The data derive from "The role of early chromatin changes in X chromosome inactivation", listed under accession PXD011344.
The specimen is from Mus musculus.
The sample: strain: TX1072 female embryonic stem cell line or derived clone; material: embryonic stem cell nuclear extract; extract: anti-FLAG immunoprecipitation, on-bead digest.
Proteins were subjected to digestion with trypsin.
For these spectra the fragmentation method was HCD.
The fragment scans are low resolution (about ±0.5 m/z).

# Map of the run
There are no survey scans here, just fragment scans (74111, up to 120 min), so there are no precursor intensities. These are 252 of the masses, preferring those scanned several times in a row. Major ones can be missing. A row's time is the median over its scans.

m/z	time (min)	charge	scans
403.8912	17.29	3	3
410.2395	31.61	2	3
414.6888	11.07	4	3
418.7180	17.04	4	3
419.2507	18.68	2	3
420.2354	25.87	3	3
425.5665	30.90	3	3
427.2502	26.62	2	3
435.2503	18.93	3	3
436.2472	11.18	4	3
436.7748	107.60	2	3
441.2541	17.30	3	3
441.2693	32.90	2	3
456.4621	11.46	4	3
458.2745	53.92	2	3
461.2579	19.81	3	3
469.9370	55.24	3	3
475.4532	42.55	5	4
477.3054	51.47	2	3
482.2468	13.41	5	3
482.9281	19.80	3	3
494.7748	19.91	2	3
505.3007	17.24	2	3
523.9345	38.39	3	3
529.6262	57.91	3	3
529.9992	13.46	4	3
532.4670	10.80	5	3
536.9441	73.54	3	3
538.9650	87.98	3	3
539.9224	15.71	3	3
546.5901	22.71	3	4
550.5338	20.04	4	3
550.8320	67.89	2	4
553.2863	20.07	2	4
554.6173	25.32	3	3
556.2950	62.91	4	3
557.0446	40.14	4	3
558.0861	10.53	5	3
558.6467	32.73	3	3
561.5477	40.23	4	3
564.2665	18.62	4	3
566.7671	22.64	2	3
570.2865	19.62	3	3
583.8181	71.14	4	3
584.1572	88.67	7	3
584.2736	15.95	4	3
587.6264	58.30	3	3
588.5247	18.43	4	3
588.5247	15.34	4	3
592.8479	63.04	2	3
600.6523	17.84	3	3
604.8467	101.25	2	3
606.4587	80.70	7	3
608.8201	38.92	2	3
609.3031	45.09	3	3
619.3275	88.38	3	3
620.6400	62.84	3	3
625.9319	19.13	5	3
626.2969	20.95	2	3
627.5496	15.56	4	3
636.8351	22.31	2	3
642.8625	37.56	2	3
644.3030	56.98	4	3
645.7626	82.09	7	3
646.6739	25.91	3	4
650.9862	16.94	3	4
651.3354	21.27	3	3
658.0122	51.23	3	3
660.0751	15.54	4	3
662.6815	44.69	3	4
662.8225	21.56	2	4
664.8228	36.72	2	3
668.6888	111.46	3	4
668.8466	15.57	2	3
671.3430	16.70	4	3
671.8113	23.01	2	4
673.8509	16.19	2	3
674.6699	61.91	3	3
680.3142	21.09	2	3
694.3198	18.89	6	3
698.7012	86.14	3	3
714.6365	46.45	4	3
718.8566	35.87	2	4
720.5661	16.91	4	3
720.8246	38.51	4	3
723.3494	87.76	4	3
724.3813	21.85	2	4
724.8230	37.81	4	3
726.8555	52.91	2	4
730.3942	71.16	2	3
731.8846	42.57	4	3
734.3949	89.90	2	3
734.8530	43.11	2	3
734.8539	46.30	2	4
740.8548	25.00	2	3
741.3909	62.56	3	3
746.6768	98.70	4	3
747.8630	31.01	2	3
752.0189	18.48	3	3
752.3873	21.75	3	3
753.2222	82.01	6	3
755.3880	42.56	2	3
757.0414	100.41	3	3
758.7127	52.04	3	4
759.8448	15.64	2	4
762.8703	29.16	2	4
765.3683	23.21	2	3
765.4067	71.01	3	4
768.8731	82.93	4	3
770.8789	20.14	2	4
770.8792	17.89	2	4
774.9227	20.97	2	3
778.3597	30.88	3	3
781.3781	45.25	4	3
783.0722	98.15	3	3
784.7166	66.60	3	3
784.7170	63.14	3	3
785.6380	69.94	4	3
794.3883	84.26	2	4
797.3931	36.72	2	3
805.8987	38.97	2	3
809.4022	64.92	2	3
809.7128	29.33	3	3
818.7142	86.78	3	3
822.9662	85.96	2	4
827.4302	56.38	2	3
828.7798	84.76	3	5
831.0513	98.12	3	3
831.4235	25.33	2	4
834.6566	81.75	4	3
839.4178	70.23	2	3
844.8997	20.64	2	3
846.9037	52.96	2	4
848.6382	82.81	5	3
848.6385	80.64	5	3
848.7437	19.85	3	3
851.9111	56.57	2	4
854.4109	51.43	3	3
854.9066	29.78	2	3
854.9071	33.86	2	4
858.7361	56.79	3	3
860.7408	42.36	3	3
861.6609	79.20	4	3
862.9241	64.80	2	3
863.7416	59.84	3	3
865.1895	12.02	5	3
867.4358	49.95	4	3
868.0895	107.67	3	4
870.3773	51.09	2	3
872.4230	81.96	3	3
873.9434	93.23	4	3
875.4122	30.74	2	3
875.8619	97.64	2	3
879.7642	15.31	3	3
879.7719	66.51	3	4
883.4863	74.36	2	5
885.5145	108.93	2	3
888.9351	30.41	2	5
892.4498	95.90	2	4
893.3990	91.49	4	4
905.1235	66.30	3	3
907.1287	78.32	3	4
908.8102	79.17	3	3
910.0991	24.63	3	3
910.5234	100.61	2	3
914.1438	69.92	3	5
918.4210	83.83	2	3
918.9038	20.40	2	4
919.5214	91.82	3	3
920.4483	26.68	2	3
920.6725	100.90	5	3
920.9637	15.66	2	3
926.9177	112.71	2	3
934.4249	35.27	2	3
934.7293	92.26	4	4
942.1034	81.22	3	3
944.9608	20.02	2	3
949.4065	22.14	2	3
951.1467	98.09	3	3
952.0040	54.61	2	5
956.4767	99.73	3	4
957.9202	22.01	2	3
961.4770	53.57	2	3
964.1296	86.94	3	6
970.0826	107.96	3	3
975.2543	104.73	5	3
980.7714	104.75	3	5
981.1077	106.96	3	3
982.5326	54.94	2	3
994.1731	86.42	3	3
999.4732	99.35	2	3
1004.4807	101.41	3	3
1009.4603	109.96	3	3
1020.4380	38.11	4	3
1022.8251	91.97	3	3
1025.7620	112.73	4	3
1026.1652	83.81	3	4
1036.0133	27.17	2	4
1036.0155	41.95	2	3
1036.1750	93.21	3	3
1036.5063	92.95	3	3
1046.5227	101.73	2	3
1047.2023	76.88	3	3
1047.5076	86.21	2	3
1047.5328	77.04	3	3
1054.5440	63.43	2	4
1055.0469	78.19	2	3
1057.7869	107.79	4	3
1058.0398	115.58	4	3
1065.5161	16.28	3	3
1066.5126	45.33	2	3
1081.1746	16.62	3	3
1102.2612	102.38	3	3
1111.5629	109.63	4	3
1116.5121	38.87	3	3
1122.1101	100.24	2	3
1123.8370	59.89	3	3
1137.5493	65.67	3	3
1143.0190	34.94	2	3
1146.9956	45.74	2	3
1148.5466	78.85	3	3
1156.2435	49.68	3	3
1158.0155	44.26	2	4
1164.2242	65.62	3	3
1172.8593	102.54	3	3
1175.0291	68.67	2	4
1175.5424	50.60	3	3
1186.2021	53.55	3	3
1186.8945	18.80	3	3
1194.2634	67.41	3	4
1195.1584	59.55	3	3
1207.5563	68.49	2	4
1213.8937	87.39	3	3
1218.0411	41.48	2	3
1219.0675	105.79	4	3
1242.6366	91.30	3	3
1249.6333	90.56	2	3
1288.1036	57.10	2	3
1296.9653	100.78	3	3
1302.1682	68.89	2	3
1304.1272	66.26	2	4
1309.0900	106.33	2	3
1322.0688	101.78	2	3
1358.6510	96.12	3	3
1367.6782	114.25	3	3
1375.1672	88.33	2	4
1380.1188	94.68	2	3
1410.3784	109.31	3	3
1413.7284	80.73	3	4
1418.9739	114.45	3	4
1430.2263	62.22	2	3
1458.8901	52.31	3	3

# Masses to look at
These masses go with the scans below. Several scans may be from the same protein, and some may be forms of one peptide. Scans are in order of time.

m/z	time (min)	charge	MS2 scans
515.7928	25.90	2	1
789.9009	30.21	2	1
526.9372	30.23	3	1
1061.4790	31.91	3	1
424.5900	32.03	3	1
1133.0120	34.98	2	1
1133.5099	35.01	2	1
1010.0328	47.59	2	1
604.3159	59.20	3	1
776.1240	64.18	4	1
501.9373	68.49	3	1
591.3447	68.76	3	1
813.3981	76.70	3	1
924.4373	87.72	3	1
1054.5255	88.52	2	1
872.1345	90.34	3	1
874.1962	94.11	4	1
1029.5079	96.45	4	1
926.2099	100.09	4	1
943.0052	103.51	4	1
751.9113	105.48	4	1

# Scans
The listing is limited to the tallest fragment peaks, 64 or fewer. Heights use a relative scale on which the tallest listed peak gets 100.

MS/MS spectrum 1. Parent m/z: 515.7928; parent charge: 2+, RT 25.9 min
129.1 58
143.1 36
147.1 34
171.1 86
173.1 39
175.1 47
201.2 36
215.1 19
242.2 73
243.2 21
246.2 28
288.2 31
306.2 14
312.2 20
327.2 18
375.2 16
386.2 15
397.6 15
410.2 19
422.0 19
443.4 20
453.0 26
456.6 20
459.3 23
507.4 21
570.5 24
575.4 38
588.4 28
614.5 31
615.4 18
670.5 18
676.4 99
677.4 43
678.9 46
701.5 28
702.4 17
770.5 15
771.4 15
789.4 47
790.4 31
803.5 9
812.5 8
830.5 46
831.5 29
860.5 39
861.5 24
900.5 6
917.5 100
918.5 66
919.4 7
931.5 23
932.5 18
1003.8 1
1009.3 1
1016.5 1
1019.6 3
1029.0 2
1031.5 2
Likeliest peptide: LGALTAEEVK
Estimated confidence: 0.99
Source protein: KRR1 small subunit processome component homolog (Krr1, Q8BGA5)
Matched peaks: 147.1 = y(1) | 246.2 = y(2) | 375.2 = y(3) | 575.4 = y(5) | 288.2 = y(5)^2+ | 676.4 = y(6) | 789.4 = y(7) | 860.5 = y(8) | 917.5 = y(9) | 459.3 = y(9)^2+ | 171.1 = b(2) | 242.2 = b(3) | 129.1 = y(1)-H2O | 386.2 = y(7)-H2O^2+ | 900.5 = y(9)-NH3 | 143.1 = a(2) | 327.2 = a(4) | 677.4 = y(6) 13C | 790.4 = y(7) 13C | 861.5 = y(8) 13C | 918.5 = y(9) 13C

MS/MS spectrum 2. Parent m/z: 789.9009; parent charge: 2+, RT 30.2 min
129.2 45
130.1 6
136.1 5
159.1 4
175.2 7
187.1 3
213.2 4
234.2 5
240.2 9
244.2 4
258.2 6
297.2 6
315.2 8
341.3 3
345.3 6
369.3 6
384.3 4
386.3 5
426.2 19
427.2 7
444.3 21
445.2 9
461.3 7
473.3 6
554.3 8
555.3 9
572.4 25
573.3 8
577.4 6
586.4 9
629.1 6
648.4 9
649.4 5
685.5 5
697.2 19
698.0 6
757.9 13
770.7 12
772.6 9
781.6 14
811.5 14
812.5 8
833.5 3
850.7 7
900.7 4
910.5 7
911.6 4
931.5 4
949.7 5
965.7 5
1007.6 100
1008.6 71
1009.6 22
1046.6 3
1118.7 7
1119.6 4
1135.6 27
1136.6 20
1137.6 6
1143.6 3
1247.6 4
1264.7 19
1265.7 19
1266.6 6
Likeliest peptide: GEKEQPVYAMTGLR
Estimated confidence: 0.99
Source protein: Acylglycerol kinase, mitochondrial (Agk, Q9ESW4)
Matched peaks: 175.2 = y(1) | 345.3 = y(3) | 577.4 = y(5) | 648.4 = y(6) | 811.5 = y(7) | 910.5 = y(8) | 1007.6 = y(9) | 1135.6 = y(10) | 1264.7 = y(11) | 697.2 = y(12)^2+ | 187.1 = b(2) | 315.2 = b(3) | 444.3 = b(4) | 572.4 = b(5) | 931.5 = b(8) | 1118.7 = y(10)-NH3 | 1247.6 = y(11)-NH3 | 297.2 = b(3)-H2O | 426.2 = b(4)-H2O | 554.3 = b(5)-H2O | 555.3 = b(5)-NH3 | 159.1 = a(2) | 136.1 = Y immonium | 573.3 = b(5) 13C | 649.4 = y(6) 13C | 812.5 = y(7) 13C | 911.6 = y(8) 13C | 1008.6 = y(9) 13C | 1119.6 = y(10)-NH3 13C | 1136.6 = y(10) 13C | 1265.7 = y(11) 13C

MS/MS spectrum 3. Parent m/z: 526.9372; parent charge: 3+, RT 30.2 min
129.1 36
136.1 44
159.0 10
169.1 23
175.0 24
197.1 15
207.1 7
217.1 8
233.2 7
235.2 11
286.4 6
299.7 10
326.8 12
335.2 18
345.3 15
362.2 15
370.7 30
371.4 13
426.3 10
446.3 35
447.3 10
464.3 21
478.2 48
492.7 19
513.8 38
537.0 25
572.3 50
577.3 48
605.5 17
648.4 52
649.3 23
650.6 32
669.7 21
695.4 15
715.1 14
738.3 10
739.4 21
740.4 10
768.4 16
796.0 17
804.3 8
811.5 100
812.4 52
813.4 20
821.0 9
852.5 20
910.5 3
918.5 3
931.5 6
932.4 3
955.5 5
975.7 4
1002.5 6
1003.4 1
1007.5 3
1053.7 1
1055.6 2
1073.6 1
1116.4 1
Same neutral mass as scan 2, at another charge and at about the same time. The peaks in common include scan 2's b(8), y(1), y(3), y(5), y(6), y(7), y(8) and y(9).
Likeliest peptide: GEKEQPVYAMTGLR
Estimated confidence: 0.99
Source protein: Acylglycerol kinase, mitochondrial (Agk, Q9ESW4)
Matched peaks: 175.0 = y(1) | 345.3 = y(3) | 446.3 = y(4) | 577.3 = y(5) | 648.4 = y(6) | 811.5 = y(7) | 910.5 = y(8) | 1007.5 = y(9) | 572.3 = b(5) | 335.2 = b(6)^2+ | 768.4 = b(7) | 931.5 = b(8) | 1002.5 = b(9) | 169.1 = b(2)-H2O | 492.7 = b(9)-H2O^2+ | 159.0 = a(2) | 136.1 = Y immonium | 447.3 = y(4) 13C | 649.3 = y(6) 13C | 812.4 = y(7) 13C | 932.4 = b(8) 13C | 1003.4 = b(9) 13C

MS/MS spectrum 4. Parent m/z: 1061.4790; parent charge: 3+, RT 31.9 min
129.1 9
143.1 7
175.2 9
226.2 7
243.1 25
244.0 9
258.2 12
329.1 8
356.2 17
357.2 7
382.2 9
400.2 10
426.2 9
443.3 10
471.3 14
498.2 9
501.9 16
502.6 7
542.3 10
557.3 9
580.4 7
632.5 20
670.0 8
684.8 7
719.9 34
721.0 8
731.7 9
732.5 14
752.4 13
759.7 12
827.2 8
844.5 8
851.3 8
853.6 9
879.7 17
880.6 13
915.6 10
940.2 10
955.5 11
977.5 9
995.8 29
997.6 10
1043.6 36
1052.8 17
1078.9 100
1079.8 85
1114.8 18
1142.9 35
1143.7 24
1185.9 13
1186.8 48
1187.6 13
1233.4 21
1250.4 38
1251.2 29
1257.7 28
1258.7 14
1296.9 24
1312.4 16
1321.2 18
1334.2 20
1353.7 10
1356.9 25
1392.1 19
Likeliest peptide: AAEGAAAQNEYEVKASEPEAQ[+0.9840]GEVTACSDQK
Estimated confidence: 0.35
Close rivals: AAEGAAAQNEYEVKASEPEAQGEVTACSDQK picked at isotope +1 [0.20]; AAEGAAAQN[+0.9840]EYEVKASEPEAQGEVTACSDQK [0.15]; AAEGAAAQ[+0.9840]NEYEVKASEPEAQGEVTACSDQK [0.05]
Source protein: ATP-dependent RNA helicase DDX24 (Ddx24, Q9ESV0)
Matched peaks (top candidate): 580.4 = y(5) | 752.4 = y(7) | 851.3 = y(8) | 426.2 = y(8)^2+ | 732.5 = y(14)^2+ | 940.2 = y(18)^2+ | 1321.2 = y(24)^2+ | 1356.9 = y(25)^2+ | 1392.1 = y(26)^2+ | 143.1 = b(2) | 329.1 = b(4) | 400.2 = b(5) | 471.3 = b(6) | 542.3 = b(7) | 1353.7 = b(27)^2+ | 129.1 = y(1)-H2O | 258.2 = y(2)-NH3 | 382.2 = b(5)-H2O | 443.3 = a(6)

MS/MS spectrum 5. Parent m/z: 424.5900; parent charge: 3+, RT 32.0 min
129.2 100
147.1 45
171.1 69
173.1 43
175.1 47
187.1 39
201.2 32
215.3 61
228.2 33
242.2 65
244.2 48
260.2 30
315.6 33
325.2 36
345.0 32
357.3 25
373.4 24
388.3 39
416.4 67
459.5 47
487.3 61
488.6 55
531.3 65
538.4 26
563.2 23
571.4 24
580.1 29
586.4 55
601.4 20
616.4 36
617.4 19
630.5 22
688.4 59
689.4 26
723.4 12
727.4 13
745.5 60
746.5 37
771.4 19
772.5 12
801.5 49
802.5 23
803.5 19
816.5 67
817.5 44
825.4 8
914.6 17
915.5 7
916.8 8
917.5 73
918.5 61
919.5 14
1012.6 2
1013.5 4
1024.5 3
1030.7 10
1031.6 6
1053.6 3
Relative to scan 1, the neutral mass is about 241.18 Da heavier. The peaks in common include scan 1's b(2), b(3) and y(1). Moved by the same mass: that scan's y(2) to 487.3 (y(4) here), y(3) to 616.4 (y(5) here), y(5) to 816.5 (y(7) here), y(6) to 917.5 (y(8) here), y(7) to 1030.7 (y(9) here).
Likeliest peptide: LGALTAEEVKLK
Estimated confidence: 0.99
Source protein: KRR1 small subunit processome component homolog (Krr1, Q8BGA5)
Matched peaks: 147.1 = y(1) | 260.2 = y(2) | 388.3 = y(3) | 487.3 = y(4) | 244.2 = y(4)^2+ | 616.4 = y(5) | 745.5 = y(6) | 373.4 = y(6)^2+ | 816.5 = y(7) | 917.5 = y(8) | 459.5 = y(8)^2+ | 1030.7 = y(9) | 580.1 = y(11)^2+ | 171.1 = b(2) | 242.2 = b(3) | 1012.6 = b(10) | 563.2 = b(11)^2+ | 129.2 = y(1)-H2O | 727.4 = y(6)-H2O | 1013.5 = y(9)-NH3 | 617.4 = y(5) 13C | 746.5 = y(6) 13C | 817.5 = y(7) 13C | 1031.6 = y(9) 13C

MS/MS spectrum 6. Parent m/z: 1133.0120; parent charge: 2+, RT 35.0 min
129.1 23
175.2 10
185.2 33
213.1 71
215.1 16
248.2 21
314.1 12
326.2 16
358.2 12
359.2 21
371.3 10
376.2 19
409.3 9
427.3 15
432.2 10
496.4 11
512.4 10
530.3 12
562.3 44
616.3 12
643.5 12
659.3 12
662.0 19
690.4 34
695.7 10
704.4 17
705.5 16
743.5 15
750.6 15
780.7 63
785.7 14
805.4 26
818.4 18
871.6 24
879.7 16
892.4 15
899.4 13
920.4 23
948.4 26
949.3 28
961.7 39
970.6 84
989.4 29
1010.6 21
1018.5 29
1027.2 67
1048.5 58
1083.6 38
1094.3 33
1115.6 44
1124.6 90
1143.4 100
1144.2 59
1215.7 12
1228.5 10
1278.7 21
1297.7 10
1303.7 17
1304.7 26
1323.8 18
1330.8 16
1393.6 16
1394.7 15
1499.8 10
Likeliest peptide: VLLTSENDDDDGADDKWQTK
Estimated confidence: 0.99
Source protein: Shugoshin 2A (Sgo2a, Q7TSY8)
Matched peaks: 248.2 = y(2) | 376.2 = y(3) | 562.3 = y(4) | 690.4 = y(5) | 805.4 = y(6) | 920.4 = y(7) | 1048.5 = y(9) | 1278.7 = y(11) | 1393.6 = y(12) | 970.6 = y(17)^2+ | 1027.2 = y(18)^2+ | 1083.6 = y(19)^2+ | 213.1 = b(2) | 326.2 = b(3) | 427.3 = b(4) | 643.5 = b(6) | 129.1 = y(1)-H2O | 358.2 = y(3)-H2O | 359.2 = y(3)-NH3 | 409.3 = b(4)-H2O | 496.4 = b(5)-H2O | 185.2 = a(2) | 1394.7 = y(12) 13C

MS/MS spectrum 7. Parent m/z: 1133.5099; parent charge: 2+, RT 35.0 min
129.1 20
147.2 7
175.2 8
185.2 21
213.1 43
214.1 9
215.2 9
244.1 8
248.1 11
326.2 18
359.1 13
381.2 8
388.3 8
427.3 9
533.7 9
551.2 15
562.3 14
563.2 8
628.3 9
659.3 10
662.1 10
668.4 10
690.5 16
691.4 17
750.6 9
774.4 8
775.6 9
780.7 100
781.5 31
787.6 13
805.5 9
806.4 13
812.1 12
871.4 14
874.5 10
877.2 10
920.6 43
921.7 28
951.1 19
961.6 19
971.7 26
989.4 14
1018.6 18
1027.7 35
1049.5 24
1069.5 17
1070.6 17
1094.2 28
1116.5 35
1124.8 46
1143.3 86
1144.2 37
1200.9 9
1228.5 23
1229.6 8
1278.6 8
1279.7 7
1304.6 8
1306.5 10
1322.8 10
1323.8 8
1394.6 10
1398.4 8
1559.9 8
Relative to scan 6, the neutral mass is about 1.00 Da heavier. Recurring here: that scan's b(2), b(3), b(4) and y(2).
Likeliest peptide: VLLTSENDDDDGADDKWQ[+0.9840]TK
Estimated confidence: 0.80
Source protein: Shugoshin 2A (Sgo2a, Q7TSY8), if the peptide is right
Matched peaks: 147.2 = y(1) | 248.1 = y(2) | 691.4 = y(5) | 806.4 = y(6) | 1049.5 = y(9) | 1394.6 = y(12) | 920.6 = y(16)^2+ | 1027.7 = y(18)^2+ | 213.1 = b(2) | 326.2 = b(3) | 427.3 = b(4) | 129.1 = y(1)-H2O | 359.1 = y(3)-H2O | 185.2 = a(2) | 1124.8 = precursor-H2O^2+

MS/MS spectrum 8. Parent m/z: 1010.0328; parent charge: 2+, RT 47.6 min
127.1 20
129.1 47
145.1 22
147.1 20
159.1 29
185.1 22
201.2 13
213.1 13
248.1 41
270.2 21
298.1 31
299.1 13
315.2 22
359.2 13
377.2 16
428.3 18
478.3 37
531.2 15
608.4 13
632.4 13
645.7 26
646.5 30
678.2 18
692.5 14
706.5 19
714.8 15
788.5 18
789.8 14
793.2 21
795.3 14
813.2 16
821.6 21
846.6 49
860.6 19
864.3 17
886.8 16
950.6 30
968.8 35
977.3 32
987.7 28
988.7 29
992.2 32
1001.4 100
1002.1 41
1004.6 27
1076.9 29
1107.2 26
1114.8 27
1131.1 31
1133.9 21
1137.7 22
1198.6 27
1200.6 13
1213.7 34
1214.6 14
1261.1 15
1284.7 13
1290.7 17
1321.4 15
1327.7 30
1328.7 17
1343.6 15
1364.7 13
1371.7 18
Likeliest peptide: VIDLTRNEGTVETLTETK
Estimated confidence: 0.99
Source protein: ATP-dependent RNA helicase DDX24 (Ddx24, Q9ESV0)
Matched peaks: 147.1 = y(1) | 248.1 = y(2) | 377.2 = y(3) | 478.3 = y(4) | 692.5 = y(6) | 821.6 = y(7) | 789.8 = y(14)^2+ | 846.6 = y(15)^2+ | 213.1 = b(2) | 1198.6 = b(11) | 1327.7 = b(12) | 129.1 = y(1)-H2O | 359.2 = y(3)-H2O | 1004.6 = y(9)-NH3 | 795.3 = b(7)-NH3 | 185.1 = a(2) | 1001.4 = precursor-H2O^2+ | 1328.7 = b(12) 13C

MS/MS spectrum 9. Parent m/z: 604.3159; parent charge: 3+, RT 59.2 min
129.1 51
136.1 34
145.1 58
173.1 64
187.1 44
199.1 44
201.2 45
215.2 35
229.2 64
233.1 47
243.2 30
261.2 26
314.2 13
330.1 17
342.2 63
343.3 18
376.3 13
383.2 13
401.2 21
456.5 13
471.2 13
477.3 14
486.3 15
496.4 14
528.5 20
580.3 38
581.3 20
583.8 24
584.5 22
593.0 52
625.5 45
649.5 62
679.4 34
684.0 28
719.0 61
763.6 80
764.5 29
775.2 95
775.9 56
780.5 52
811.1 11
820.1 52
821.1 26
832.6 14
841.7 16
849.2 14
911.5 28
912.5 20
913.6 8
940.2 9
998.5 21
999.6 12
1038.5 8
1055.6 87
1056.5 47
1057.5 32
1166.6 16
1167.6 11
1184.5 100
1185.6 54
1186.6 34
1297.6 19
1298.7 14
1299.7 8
Likeliest peptide: ATLDLIEGSMTVCTTKK
Estimated confidence: 0.99
Source protein: KRR1 small subunit processome component homolog (Krr1, Q8BGA5)
Matched peaks: 376.3 = y(3) | 477.3 = y(4) | 580.3 = y(5) | 679.4 = y(6) | 780.5 = y(7) | 911.5 = y(8) | 456.5 = y(8)^2+ | 998.5 = y(9) | 1055.6 = y(10) | 528.5 = y(10)^2+ | 1184.5 = y(11) | 593.0 = y(11)^2+ | 1297.6 = y(12) | 649.5 = y(12)^2+ | 471.2 = y(13)^3+ | 763.6 = y(14)^2+ | 820.1 = y(15)^2+ | 173.1 = b(2) | 401.2 = b(4) | 314.2 = b(6)^2+ | 129.1 = y(1)-H2O | 1038.5 = y(10)-NH3 | 1166.6 = y(11)-H2O | 583.8 = y(11)-H2O^2+ | 811.1 = y(15)-H2O^2+ | 383.2 = b(4)-H2O | 496.4 = b(5)-H2O | 145.1 = a(2) | 486.3 = a(5) | 912.5 = y(8) 13C | 999.6 = y(9) 13C | 1056.5 = y(10) 13C | 1167.6 = y(11)-H2O 13C | 1185.6 = y(11) 13C | 1298.7 = y(12) 13C

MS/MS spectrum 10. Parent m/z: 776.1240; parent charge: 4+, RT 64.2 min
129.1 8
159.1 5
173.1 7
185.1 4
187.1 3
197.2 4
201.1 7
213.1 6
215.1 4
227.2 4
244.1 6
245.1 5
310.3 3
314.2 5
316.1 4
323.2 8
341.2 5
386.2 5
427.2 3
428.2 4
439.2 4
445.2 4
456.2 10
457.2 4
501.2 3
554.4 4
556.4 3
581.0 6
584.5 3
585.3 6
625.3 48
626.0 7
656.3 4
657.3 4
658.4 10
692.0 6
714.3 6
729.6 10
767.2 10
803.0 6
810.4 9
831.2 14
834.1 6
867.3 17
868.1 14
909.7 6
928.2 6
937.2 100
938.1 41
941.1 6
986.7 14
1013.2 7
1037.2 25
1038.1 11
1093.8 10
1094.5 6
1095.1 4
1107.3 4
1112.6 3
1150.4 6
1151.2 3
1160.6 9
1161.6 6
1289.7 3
Likeliest peptide: ETQDEAELLTVPDGWKEPAFSKEDNPR
Estimated confidence: 0.99
Source protein: KRR1 small subunit processome component homolog (Krr1, Q8BGA5)
Matched peaks: 386.2 = y(3) | 501.2 = y(4) | 1160.6 = y(10) | 581.0 = y(10)^2+ | 1289.7 = y(11) | 831.2 = y(14)^2+ | 937.2 = y(16)^2+ | 625.3 = y(16)^3+ | 986.7 = y(17)^2+ | 658.4 = y(17)^3+ | 1037.2 = y(18)^2+ | 1093.8 = y(19)^2+ | 729.6 = y(19)^3+ | 767.2 = y(20)^3+ | 810.4 = y(21)^3+ | 213.1 = b(2)-H2O | 341.2 = b(3)-H2O | 456.2 = b(4)-H2O | 585.3 = b(5)-H2O | 656.3 = b(6)-H2O | 1112.6 = b(10)-H2O | 159.1 = W immonium | 1161.6 = y(10) 13C

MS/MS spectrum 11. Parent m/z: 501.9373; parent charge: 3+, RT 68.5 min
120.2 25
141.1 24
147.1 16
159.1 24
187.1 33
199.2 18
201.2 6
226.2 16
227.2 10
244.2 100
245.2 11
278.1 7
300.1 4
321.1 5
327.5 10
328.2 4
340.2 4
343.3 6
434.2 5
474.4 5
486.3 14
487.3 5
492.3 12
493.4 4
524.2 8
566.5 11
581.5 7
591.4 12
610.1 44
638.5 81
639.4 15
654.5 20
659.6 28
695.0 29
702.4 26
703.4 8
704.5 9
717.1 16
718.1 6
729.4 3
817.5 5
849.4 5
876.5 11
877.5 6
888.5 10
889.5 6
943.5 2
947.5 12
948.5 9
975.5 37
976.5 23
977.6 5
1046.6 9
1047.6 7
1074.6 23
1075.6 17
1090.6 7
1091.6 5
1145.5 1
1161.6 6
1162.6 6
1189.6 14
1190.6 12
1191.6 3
Likeliest peptide: ADVSAWRDLFVPK
Estimated confidence: 0.99
Source protein: ATP-dependent RNA helicase DDX24 (Ddx24, Q9ESV0)
Matched peaks: 147.1 = y(1) | 244.2 = y(2) | 343.3 = y(3) | 566.5 = y(9)^2+ | 610.1 = y(10)^2+ | 659.6 = y(11)^2+ | 717.1 = y(12)^2+ | 187.1 = b(2) | 1161.6 = b(10) | 581.5 = b(10)^2+ | 226.2 = y(2)-H2O | 120.2 = F immonium | 1162.6 = b(10) 13C

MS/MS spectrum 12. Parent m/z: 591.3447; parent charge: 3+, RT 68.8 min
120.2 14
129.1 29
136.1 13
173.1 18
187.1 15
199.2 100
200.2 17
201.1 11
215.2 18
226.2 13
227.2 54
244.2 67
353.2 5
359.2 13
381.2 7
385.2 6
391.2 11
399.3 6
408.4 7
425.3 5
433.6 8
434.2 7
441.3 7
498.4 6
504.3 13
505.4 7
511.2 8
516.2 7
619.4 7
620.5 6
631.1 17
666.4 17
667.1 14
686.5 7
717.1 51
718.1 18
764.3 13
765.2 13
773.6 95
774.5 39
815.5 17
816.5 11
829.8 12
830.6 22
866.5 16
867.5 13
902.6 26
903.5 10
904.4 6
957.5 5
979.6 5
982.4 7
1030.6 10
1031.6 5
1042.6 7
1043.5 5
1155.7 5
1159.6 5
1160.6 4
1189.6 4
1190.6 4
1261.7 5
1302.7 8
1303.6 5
Likeliest peptide: LLLTATEKSPVDLFPK
Estimated confidence: 0.99
Source protein: tRNA methyltransferase 10 homolog C (Trmt10c, Q3UFY8)
Matched peaks: 244.2 = y(2) | 391.2 = y(3) | 504.3 = y(4) | 619.4 = y(5) | 815.5 = y(7) | 408.4 = y(7)^2+ | 902.6 = y(8) | 1030.6 = y(9) | 1159.6 = y(10) | 631.1 = y(11)^2+ | 666.4 = y(12)^2+ | 717.1 = y(13)^2+ | 773.6 = y(14)^2+ | 829.8 = y(15)^2+ | 227.2 = b(2) | 441.3 = b(4) | 957.5 = b(9) | 129.1 = y(1)-H2O | 226.2 = y(2)-H2O | 199.2 = a(2) | 120.2 = F immonium | 816.5 = y(7) 13C | 903.5 = y(8) 13C | 1031.6 = y(9) 13C | 1160.6 = y(10) 13C

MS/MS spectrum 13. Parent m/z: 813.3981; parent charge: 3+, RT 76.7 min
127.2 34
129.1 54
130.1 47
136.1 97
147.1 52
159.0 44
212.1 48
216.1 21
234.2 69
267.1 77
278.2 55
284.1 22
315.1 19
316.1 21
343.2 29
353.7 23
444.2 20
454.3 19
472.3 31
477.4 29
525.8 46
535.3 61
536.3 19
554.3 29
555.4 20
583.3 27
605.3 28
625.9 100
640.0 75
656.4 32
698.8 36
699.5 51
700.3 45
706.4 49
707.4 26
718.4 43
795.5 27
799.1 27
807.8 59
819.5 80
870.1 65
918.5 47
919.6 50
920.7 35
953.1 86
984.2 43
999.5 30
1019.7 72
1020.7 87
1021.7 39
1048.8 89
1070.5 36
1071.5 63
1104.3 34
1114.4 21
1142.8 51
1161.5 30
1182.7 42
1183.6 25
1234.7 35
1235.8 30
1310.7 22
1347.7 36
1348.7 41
Likeliest peptide: GPGMEEVIWEQYTVTLQKDSK
Estimated confidence: 0.99
Source protein: Tight junction protein 2 (Tjp2, A0A3B2WCN9)
Matched peaks: 147.1 = y(1) | 234.2 = y(2) | 477.4 = y(4) | 605.3 = y(5) | 718.4 = y(6) | 819.5 = y(7) | 918.5 = y(8) | 1019.7 = y(9) | 1182.7 = y(10) | 1310.7 = y(11) | 870.1 = y(14)^2+ | 919.6 = y(15)^2+ | 984.2 = y(16)^2+ | 1048.8 = y(17)^2+ | 699.5 = y(17)^3+ | 1114.4 = y(18)^2+ | 1142.8 = y(19)^2+ | 212.1 = b(3) | 343.2 = b(4) | 472.3 = b(5) | 999.5 = b(9) | 129.1 = y(1)-H2O | 216.1 = y(2)-H2O | 454.3 = b(5)-H2O | 795.5 = b(8)-H2O | 127.2 = a(2) | 315.1 = a(4) | 444.2 = a(5) | 807.8 = precursor-H2O^3+ | 136.1 = Y immonium | 159.0 = W immonium | 1183.6 = y(10) 13C

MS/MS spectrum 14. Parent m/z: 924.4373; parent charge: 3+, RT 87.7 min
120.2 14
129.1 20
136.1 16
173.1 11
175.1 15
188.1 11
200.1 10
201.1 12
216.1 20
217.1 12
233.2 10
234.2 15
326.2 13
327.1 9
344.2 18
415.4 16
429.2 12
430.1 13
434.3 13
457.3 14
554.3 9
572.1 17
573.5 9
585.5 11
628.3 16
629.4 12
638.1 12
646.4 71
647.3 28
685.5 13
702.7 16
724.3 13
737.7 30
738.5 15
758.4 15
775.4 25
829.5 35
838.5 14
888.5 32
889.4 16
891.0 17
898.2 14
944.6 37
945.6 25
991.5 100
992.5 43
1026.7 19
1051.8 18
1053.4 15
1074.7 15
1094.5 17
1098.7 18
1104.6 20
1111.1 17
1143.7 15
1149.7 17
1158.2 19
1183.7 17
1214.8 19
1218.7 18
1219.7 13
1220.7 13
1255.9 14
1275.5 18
Likeliest peptide: NTQLDLMSKEDFMNICIEPDTVSK
Estimated confidence: 0.99
Source protein: Acylglycerol kinase, mitochondrial (Agk, Q9ESW4)
Matched peaks: 234.2 = y(2) | 434.3 = y(4) | 646.4 = y(6) | 775.4 = y(7) | 888.5 = y(8) | 991.5 = y(9) | 1104.6 = y(10) | 1218.7 = y(11) | 1158.2 = y(20)^2+ | 1214.8 = y(21)^2+ | 216.1 = b(2) | 344.2 = b(3) | 457.3 = b(4) | 685.5 = b(6) | 1275.5 = b(11) | 891.0 = b(15)^2+ | 129.1 = y(1)-H2O | 628.3 = y(6)-H2O | 758.4 = y(7)-NH3 | 326.2 = b(3)-H2O | 554.3 = b(5)-H2O | 188.1 = a(2) | 120.2 = F immonium | 647.3 = y(6) 13C | 889.4 = y(8) 13C | 992.5 = y(9) 13C | 1219.7 = y(11) 13C

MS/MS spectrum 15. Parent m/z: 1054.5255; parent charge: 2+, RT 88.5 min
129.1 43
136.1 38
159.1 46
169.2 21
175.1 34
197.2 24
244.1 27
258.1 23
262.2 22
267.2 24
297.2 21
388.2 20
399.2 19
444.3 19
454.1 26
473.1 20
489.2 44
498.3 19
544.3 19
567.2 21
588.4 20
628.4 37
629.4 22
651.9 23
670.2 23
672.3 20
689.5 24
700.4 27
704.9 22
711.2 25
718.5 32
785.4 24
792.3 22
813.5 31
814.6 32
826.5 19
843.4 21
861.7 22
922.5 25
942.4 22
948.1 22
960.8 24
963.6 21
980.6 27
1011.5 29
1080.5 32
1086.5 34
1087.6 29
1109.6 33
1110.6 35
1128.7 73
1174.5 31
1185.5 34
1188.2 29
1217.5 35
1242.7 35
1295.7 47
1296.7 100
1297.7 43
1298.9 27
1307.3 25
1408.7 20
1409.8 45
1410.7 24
Against scan 13, this peptide measures about 330.14 Da lighter. Moved by the same mass: that scan's y(6) to 388.2 (y(3) here), y(7) to 489.2 (y(4) here), y(8) to 588.4 (y(5) here), y(9) to 689.5 (y(6) here), y(11) to 980.6 (y(8) here).
Likeliest peptide: GPGMEEVIWEQYTVTLQK
Estimated confidence: 0.90
Source protein: Tight junction protein 2 (Tjp2, A0A3B2WCN9)
Matched peaks: 388.2 = y(3) | 489.2 = y(4) | 588.4 = y(5) | 689.5 = y(6) | 980.6 = y(8) | 1109.6 = y(9) | 1295.7 = y(10) | 1408.7 = y(11) | 704.9 = y(11)^2+ | 700.4 = b(7) | 813.5 = b(8) | 1128.7 = b(10) | 129.1 = y(1)-H2O | 258.1 = y(2)-NH3 | 963.6 = y(8)-NH3 | 454.1 = b(5)-H2O | 444.3 = a(5) | 785.4 = a(8) | 672.3 = a(7) or y(6)-NH3 | 136.1 = Y immonium | 159.1 = W immonium

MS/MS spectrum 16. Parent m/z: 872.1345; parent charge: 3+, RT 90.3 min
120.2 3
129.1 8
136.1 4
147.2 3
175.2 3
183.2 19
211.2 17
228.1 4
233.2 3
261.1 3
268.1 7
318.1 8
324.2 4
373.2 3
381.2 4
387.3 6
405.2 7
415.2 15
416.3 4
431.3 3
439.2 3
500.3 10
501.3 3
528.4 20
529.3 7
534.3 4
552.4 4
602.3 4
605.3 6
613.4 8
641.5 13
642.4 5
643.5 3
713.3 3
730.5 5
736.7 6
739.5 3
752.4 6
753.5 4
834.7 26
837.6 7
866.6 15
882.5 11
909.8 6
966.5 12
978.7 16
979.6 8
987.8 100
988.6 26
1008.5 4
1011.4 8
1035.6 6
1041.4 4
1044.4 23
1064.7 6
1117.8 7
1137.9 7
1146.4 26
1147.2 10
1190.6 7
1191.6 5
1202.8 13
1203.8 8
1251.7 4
Likeliest peptide: IPIGFIPLGQTSSLSHTLFAESGNK
Estimated confidence: 0.99
Source protein: Acylglycerol kinase, mitochondrial (Agk, Q9ESW4)
Matched peaks: 147.2 = y(1) | 261.1 = y(2) | 318.1 = y(3) | 405.2 = y(4) | 534.3 = y(5) | 605.3 = y(6) | 752.4 = y(7) | 966.5 = y(9) | 552.4 = y(10)^2+ | 1190.6 = y(11) | 882.5 = y(17)^2+ | 987.8 = y(19)^2+ | 1044.4 = y(20)^2+ | 1117.8 = y(21)^2+ | 1146.4 = y(22)^2+ | 1202.8 = y(23)^2+ | 834.7 = y(24)^3+ | 211.2 = b(2) | 324.2 = b(3) | 381.2 = b(4) | 528.4 = b(5) | 641.5 = b(6) | 129.1 = y(1)-H2O | 387.3 = y(4)-H2O | 978.7 = y(19)-H2O^2+ | 183.2 = a(2) | 500.3 = a(5) | 120.2 = F immonium | 529.3 = b(5) 13C | 642.4 = b(6) 13C | 753.5 = y(7) 13C | 1191.6 = y(11) 13C

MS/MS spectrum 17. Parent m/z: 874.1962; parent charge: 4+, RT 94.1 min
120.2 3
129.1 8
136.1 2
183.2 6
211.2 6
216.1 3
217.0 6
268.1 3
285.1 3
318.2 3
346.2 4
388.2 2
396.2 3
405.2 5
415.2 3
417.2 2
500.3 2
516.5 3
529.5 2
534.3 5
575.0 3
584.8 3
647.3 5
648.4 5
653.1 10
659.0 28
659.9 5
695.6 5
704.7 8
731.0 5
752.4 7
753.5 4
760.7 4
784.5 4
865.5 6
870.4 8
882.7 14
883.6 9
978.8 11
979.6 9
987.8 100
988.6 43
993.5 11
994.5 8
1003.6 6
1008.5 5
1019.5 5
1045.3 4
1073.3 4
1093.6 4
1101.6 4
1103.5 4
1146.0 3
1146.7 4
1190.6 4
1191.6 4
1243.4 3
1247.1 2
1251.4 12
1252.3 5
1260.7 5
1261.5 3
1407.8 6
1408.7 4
Compared with scan 16, this peptide measures about 879.37 Da heavier. Recurring here: that scan's y(4), y(5), y(11), y(17)^2+ and y(19)^2+. Shifted by that mass: that scan's b(4) to 1260.7 (b(12) here), b(5) to 1407.8 (b(13) here).
Likeliest peptide: TDEATFSKIPIGFIPLGQTSSLSHTLFAESGNK
Estimated confidence: 0.90
Source protein: Acylglycerol kinase, mitochondrial (Agk, Q9ESW4)
Matched peaks: 405.2 = y(4) | 534.3 = y(5) | 865.5 = y(8) | 1103.5 = y(10) | 1190.6 = y(11) | 882.7 = y(17)^2+ | 987.8 = y(19)^2+ | 659.0 = y(19)^3+ | 1251.4 = y(24)^2+ | 217.0 = b(2) | 346.2 = b(3) | 417.2 = b(4) | 993.5 = b(9) | 1260.7 = b(12) | 1407.8 = b(13) | 129.1 = y(1)-H2O | 388.2 = y(4)-NH3 | 978.8 = y(19)-H2O^2+ | 500.3 = b(5)-H2O | 647.3 = b(6)-H2O | 120.2 = F immonium | 994.5 = b(9) 13C | 1261.5 = b(12) 13C | 1408.7 = b(13) 13C

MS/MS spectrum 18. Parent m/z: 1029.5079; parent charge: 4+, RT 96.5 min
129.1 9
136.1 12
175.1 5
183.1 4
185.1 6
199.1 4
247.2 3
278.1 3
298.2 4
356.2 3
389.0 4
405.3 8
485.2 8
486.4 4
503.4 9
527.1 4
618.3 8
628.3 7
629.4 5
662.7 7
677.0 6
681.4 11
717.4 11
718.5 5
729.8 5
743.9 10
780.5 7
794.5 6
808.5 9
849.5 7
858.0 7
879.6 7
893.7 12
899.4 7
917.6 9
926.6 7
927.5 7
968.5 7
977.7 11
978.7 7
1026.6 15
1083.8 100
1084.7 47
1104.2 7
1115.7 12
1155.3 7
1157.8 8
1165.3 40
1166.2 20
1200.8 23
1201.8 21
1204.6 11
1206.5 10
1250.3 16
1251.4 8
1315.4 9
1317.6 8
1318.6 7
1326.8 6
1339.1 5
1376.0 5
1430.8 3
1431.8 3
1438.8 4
Likeliest peptide: KLYPSESYLQNYEVAYPDCSPVHLISEASLVDLNTR picked at isotope +1
Estimated confidence: 0.85
Source protein: Mitochondrial amidoxime reducing component 2 (Mtarc2, Q922Q1)
Matched peaks: 175.1 = y(1) | 503.4 = y(4) | 618.3 = y(5) | 717.4 = y(6) | 917.6 = y(8) | 1204.6 = y(11) | 1317.6 = y(12) | 1430.8 = y(13) | 977.7 = y(18)^2+ | 1083.8 = y(20)^2+ | 1165.3 = y(21)^2+ | 1200.8 = y(22)^2+ | 1250.3 = y(23)^2+ | 405.3 = b(3) | 968.5 = b(8) | 743.9 = b(12)^2+ | 808.5 = b(13)^2+ | 858.0 = b(14)^2+ | 893.7 = b(15)^2+ | 899.4 = y(8)-H2O | 136.1 = Y immonium | 1318.6 = y(12) 13C | 1431.8 = y(13) 13C

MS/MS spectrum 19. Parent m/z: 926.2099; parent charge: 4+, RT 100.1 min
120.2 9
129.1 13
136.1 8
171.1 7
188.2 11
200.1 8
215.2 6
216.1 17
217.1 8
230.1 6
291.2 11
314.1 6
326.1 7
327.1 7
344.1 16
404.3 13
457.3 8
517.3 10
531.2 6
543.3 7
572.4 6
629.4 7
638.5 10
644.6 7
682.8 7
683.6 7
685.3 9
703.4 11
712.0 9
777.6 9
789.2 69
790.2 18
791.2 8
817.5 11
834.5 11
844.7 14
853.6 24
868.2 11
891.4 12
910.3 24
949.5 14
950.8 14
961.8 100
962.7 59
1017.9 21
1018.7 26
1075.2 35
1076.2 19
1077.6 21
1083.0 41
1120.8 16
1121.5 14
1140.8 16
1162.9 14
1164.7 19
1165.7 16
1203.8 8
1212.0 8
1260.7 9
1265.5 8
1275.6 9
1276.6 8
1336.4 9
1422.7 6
Against scan 14, the neutral mass is about 930.52 Da heavier. Shared peaks include scan 14's b(2), b(3), b(4), b(6) and b(11). Moved by the same mass: that scan's y(2) to 1164.7 (y(11) here).
Likeliest peptide: NTQLDLMSKEDFMNICIEPDTVSKGDFIIIGSK
Estimated confidence: 0.99
Source protein: Acylglycerol kinase, mitochondrial (Agk, Q9ESW4)
Matched peaks: 291.2 = y(3) | 404.3 = y(4) | 517.3 = y(5) | 949.5 = y(9) | 1077.6 = y(10) | 1164.7 = y(11) | 682.8 = y(13)^2+ | 789.2 = y(15)^2+ | 853.6 = y(16)^2+ | 910.3 = y(17)^2+ | 961.8 = y(18)^2+ | 1017.9 = y(19)^2+ | 1075.2 = y(20)^2+ | 1140.8 = y(21)^2+ | 1336.4 = y(24)^2+ | 1083.0 = y(29)^3+ | 1162.9 = y(31)^3+ | 216.1 = b(2) | 344.1 = b(3) | 457.3 = b(4) | 572.4 = b(5) | 685.3 = b(6) | 1275.6 = b(11) | 638.5 = b(11)^2+ | 1422.7 = b(12) | 712.0 = b(12)^2+ | 834.5 = b(14)^2+ | 129.1 = y(1)-H2O | 326.1 = b(3)-H2O | 327.1 = b(3)-NH3 | 1260.7 = b(22)-H2O^2+ | 188.2 = a(2) | 777.6 = y(7) or b(13)^2+ | 120.2 = F immonium | 1165.7 = y(11) 13C | 1276.6 = b(11) 13C

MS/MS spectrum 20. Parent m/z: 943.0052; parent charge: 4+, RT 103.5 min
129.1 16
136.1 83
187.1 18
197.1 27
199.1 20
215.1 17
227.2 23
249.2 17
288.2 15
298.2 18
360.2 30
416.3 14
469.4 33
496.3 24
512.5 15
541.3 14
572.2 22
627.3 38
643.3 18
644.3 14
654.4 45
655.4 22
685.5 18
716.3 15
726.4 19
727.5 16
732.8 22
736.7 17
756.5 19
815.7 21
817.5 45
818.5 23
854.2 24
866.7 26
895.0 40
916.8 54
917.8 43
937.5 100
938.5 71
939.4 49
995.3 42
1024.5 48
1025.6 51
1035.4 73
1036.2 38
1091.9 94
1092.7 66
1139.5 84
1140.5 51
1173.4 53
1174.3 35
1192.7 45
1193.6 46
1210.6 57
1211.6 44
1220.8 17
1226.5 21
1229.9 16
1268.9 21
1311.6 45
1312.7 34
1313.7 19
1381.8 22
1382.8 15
Likeliest peptide: LLLTATEKSPVDLFPKDSIIYLTADSPNVMTTFK
Estimated confidence: 0.90
Source protein: tRNA methyltransferase 10 homolog C (Trmt10c, Q3UFY8)
Matched peaks: 496.3 = y(4) | 627.3 = y(5) | 726.4 = y(6) | 937.5 = y(8) | 469.4 = y(8)^2+ | 1024.5 = y(9) | 1139.5 = y(10) | 1210.6 = y(11) | 1311.6 = y(12) | 227.2 = b(2) | 1381.8 = b(13) | 1035.4 = b(19)^2+ | 1091.9 = b(20)^2+ | 1173.4 = b(21)^2+ | 1229.9 = b(22)^2+ | 854.2 = b(23)^3+ | 129.1 = y(1)-H2O | 1193.6 = y(11)-NH3 | 1220.8 = b(22)-H2O^2+ | 199.1 = a(2) | 136.1 = Y immonium | 938.5 = y(8) 13C | 1140.5 = y(10) 13C | 1211.6 = y(11) 13C | 1312.7 = y(12) 13C | 1382.8 = b(13) 13C

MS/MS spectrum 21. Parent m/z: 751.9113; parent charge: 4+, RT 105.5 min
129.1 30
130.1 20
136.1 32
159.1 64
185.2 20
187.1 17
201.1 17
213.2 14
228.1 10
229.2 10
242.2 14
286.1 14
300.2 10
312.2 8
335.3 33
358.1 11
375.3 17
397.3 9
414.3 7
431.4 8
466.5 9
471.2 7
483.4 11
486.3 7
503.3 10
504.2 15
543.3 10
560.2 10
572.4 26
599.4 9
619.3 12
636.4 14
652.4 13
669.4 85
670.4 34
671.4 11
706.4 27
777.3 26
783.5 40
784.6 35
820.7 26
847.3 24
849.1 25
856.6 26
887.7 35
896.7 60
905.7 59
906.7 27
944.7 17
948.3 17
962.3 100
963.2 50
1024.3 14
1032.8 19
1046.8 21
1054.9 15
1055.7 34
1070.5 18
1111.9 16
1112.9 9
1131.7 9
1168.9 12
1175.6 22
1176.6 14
Likeliest peptide: KEVADLSMGDLLLHTSVIWLNPPASLGK
Estimated confidence: 0.99
Source protein: Rho guanine nucleotide exchange factor TIAM1 (Tiam1, Q60610)
Matched peaks: 572.4 = y(6) | 669.4 = y(7) | 335.3 = y(7)^2+ | 783.5 = y(8) | 1131.7 = y(21)^2+ | 1175.6 = y(22)^2+ | 543.3 = b(5) | 466.5 = b(9)^2+ | 905.7 = b(17)^2+ | 962.3 = b(18)^2+ | 1111.9 = b(20)^2+ | 1168.9 = b(21)^2+ | 129.1 = y(1)-H2O | 187.1 = y(2)-NH3 | 652.4 = y(7)-NH3 | 896.7 = y(9) or b(17)-H2O^2+ | 159.1 = W immonium | 670.4 = y(7) 13C

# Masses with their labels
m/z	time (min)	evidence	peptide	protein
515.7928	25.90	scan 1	LGALTAEEVK	Krr1
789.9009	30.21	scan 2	GEKEQPVYAMTGLR	Agk
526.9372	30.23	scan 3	GEKEQPVYAMTGLR	Agk
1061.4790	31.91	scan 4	AAEGAAAQNEYEVKASEPEAQ[+0.9840]GEVTACSDQK (modification uncertain)	Ddx24
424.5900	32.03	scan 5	LGALTAEEVKLK	Krr1
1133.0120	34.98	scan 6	VLLTSENDDDDGADDKWQTK	Sgo2a
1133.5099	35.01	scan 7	VLLTSENDDDDGADDKWQ[+0.9840]TK (uncertain)	Sgo2a, if the peptide is right
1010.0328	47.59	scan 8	VIDLTRNEGTVETLTETK	Ddx24
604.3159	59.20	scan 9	ATLDLIEGSMTVCTTKK	Krr1
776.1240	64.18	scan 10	ETQDEAELLTVPDGWKEPAFSKEDNPR	Krr1
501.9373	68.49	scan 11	ADVSAWRDLFVPK	Ddx24
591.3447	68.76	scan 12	LLLTATEKSPVDLFPK	Trmt10c
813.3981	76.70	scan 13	GPGMEEVIWEQYTVTLQKDSK	Tjp2
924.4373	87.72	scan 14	NTQLDLMSKEDFMNICIEPDTVSK	Agk
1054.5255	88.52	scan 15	GPGMEEVIWEQYTVTLQK	Tjp2
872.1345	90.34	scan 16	IPIGFIPLGQTSSLSHTLFAESGNK	Agk
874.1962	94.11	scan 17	TDEATFSKIPIGFIPLGQTSSLSHTLFAESGNK	Agk
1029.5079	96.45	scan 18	KLYPSESYLQNYEVAYPDCSPVHLISEASLVDLNTR picked at isotope +1	Mtarc2
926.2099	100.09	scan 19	NTQLDLMSKEDFMNICIEPDTVSKGDFIIIGSK	Agk
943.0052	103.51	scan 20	LLLTATEKSPVDLFPKDSIIYLTADSPNVMTTFK	Trmt10c
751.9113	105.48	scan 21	KEVADLSMGDLLLHTSVIWLNPPASLGK	Tiam1

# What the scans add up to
- Scans 1, 5, 9 and 10: 4 peptides of KRR1 small subunit processome component homolog (Krr1, Q8BGA5). These scans cover residues 25-51, 89-105 and 357-368 of its 380 residues.
- Scans 2, 3, 14, 16, 17 and 19: 5 peptides of Acylglycerol kinase, mitochondrial (Agk, Q9ESW4). These scans cover residues 139-171, 197-210 and 318-350 of its 421 residues.
- Scans 4, 8 and 11: 3 peptides of ATP-dependent RNA helicase DDX24 (Ddx24, Q9ESV0). These scans cover residues 108-138, 190-202 and 550-567 of its 857 residues.
- Scans 12 and 20: 2 peptides of tRNA methyltransferase 10 homolog C (Trmt10c, Q3UFY8). These scans cover residues 264-297 of its 414 residues.
- Scans 13 and 15: 2 peptides of Tight junction protein 2 (Tjp2, A0A3B2WCN9). These scans cover residues 21-41 of its 1190 residues.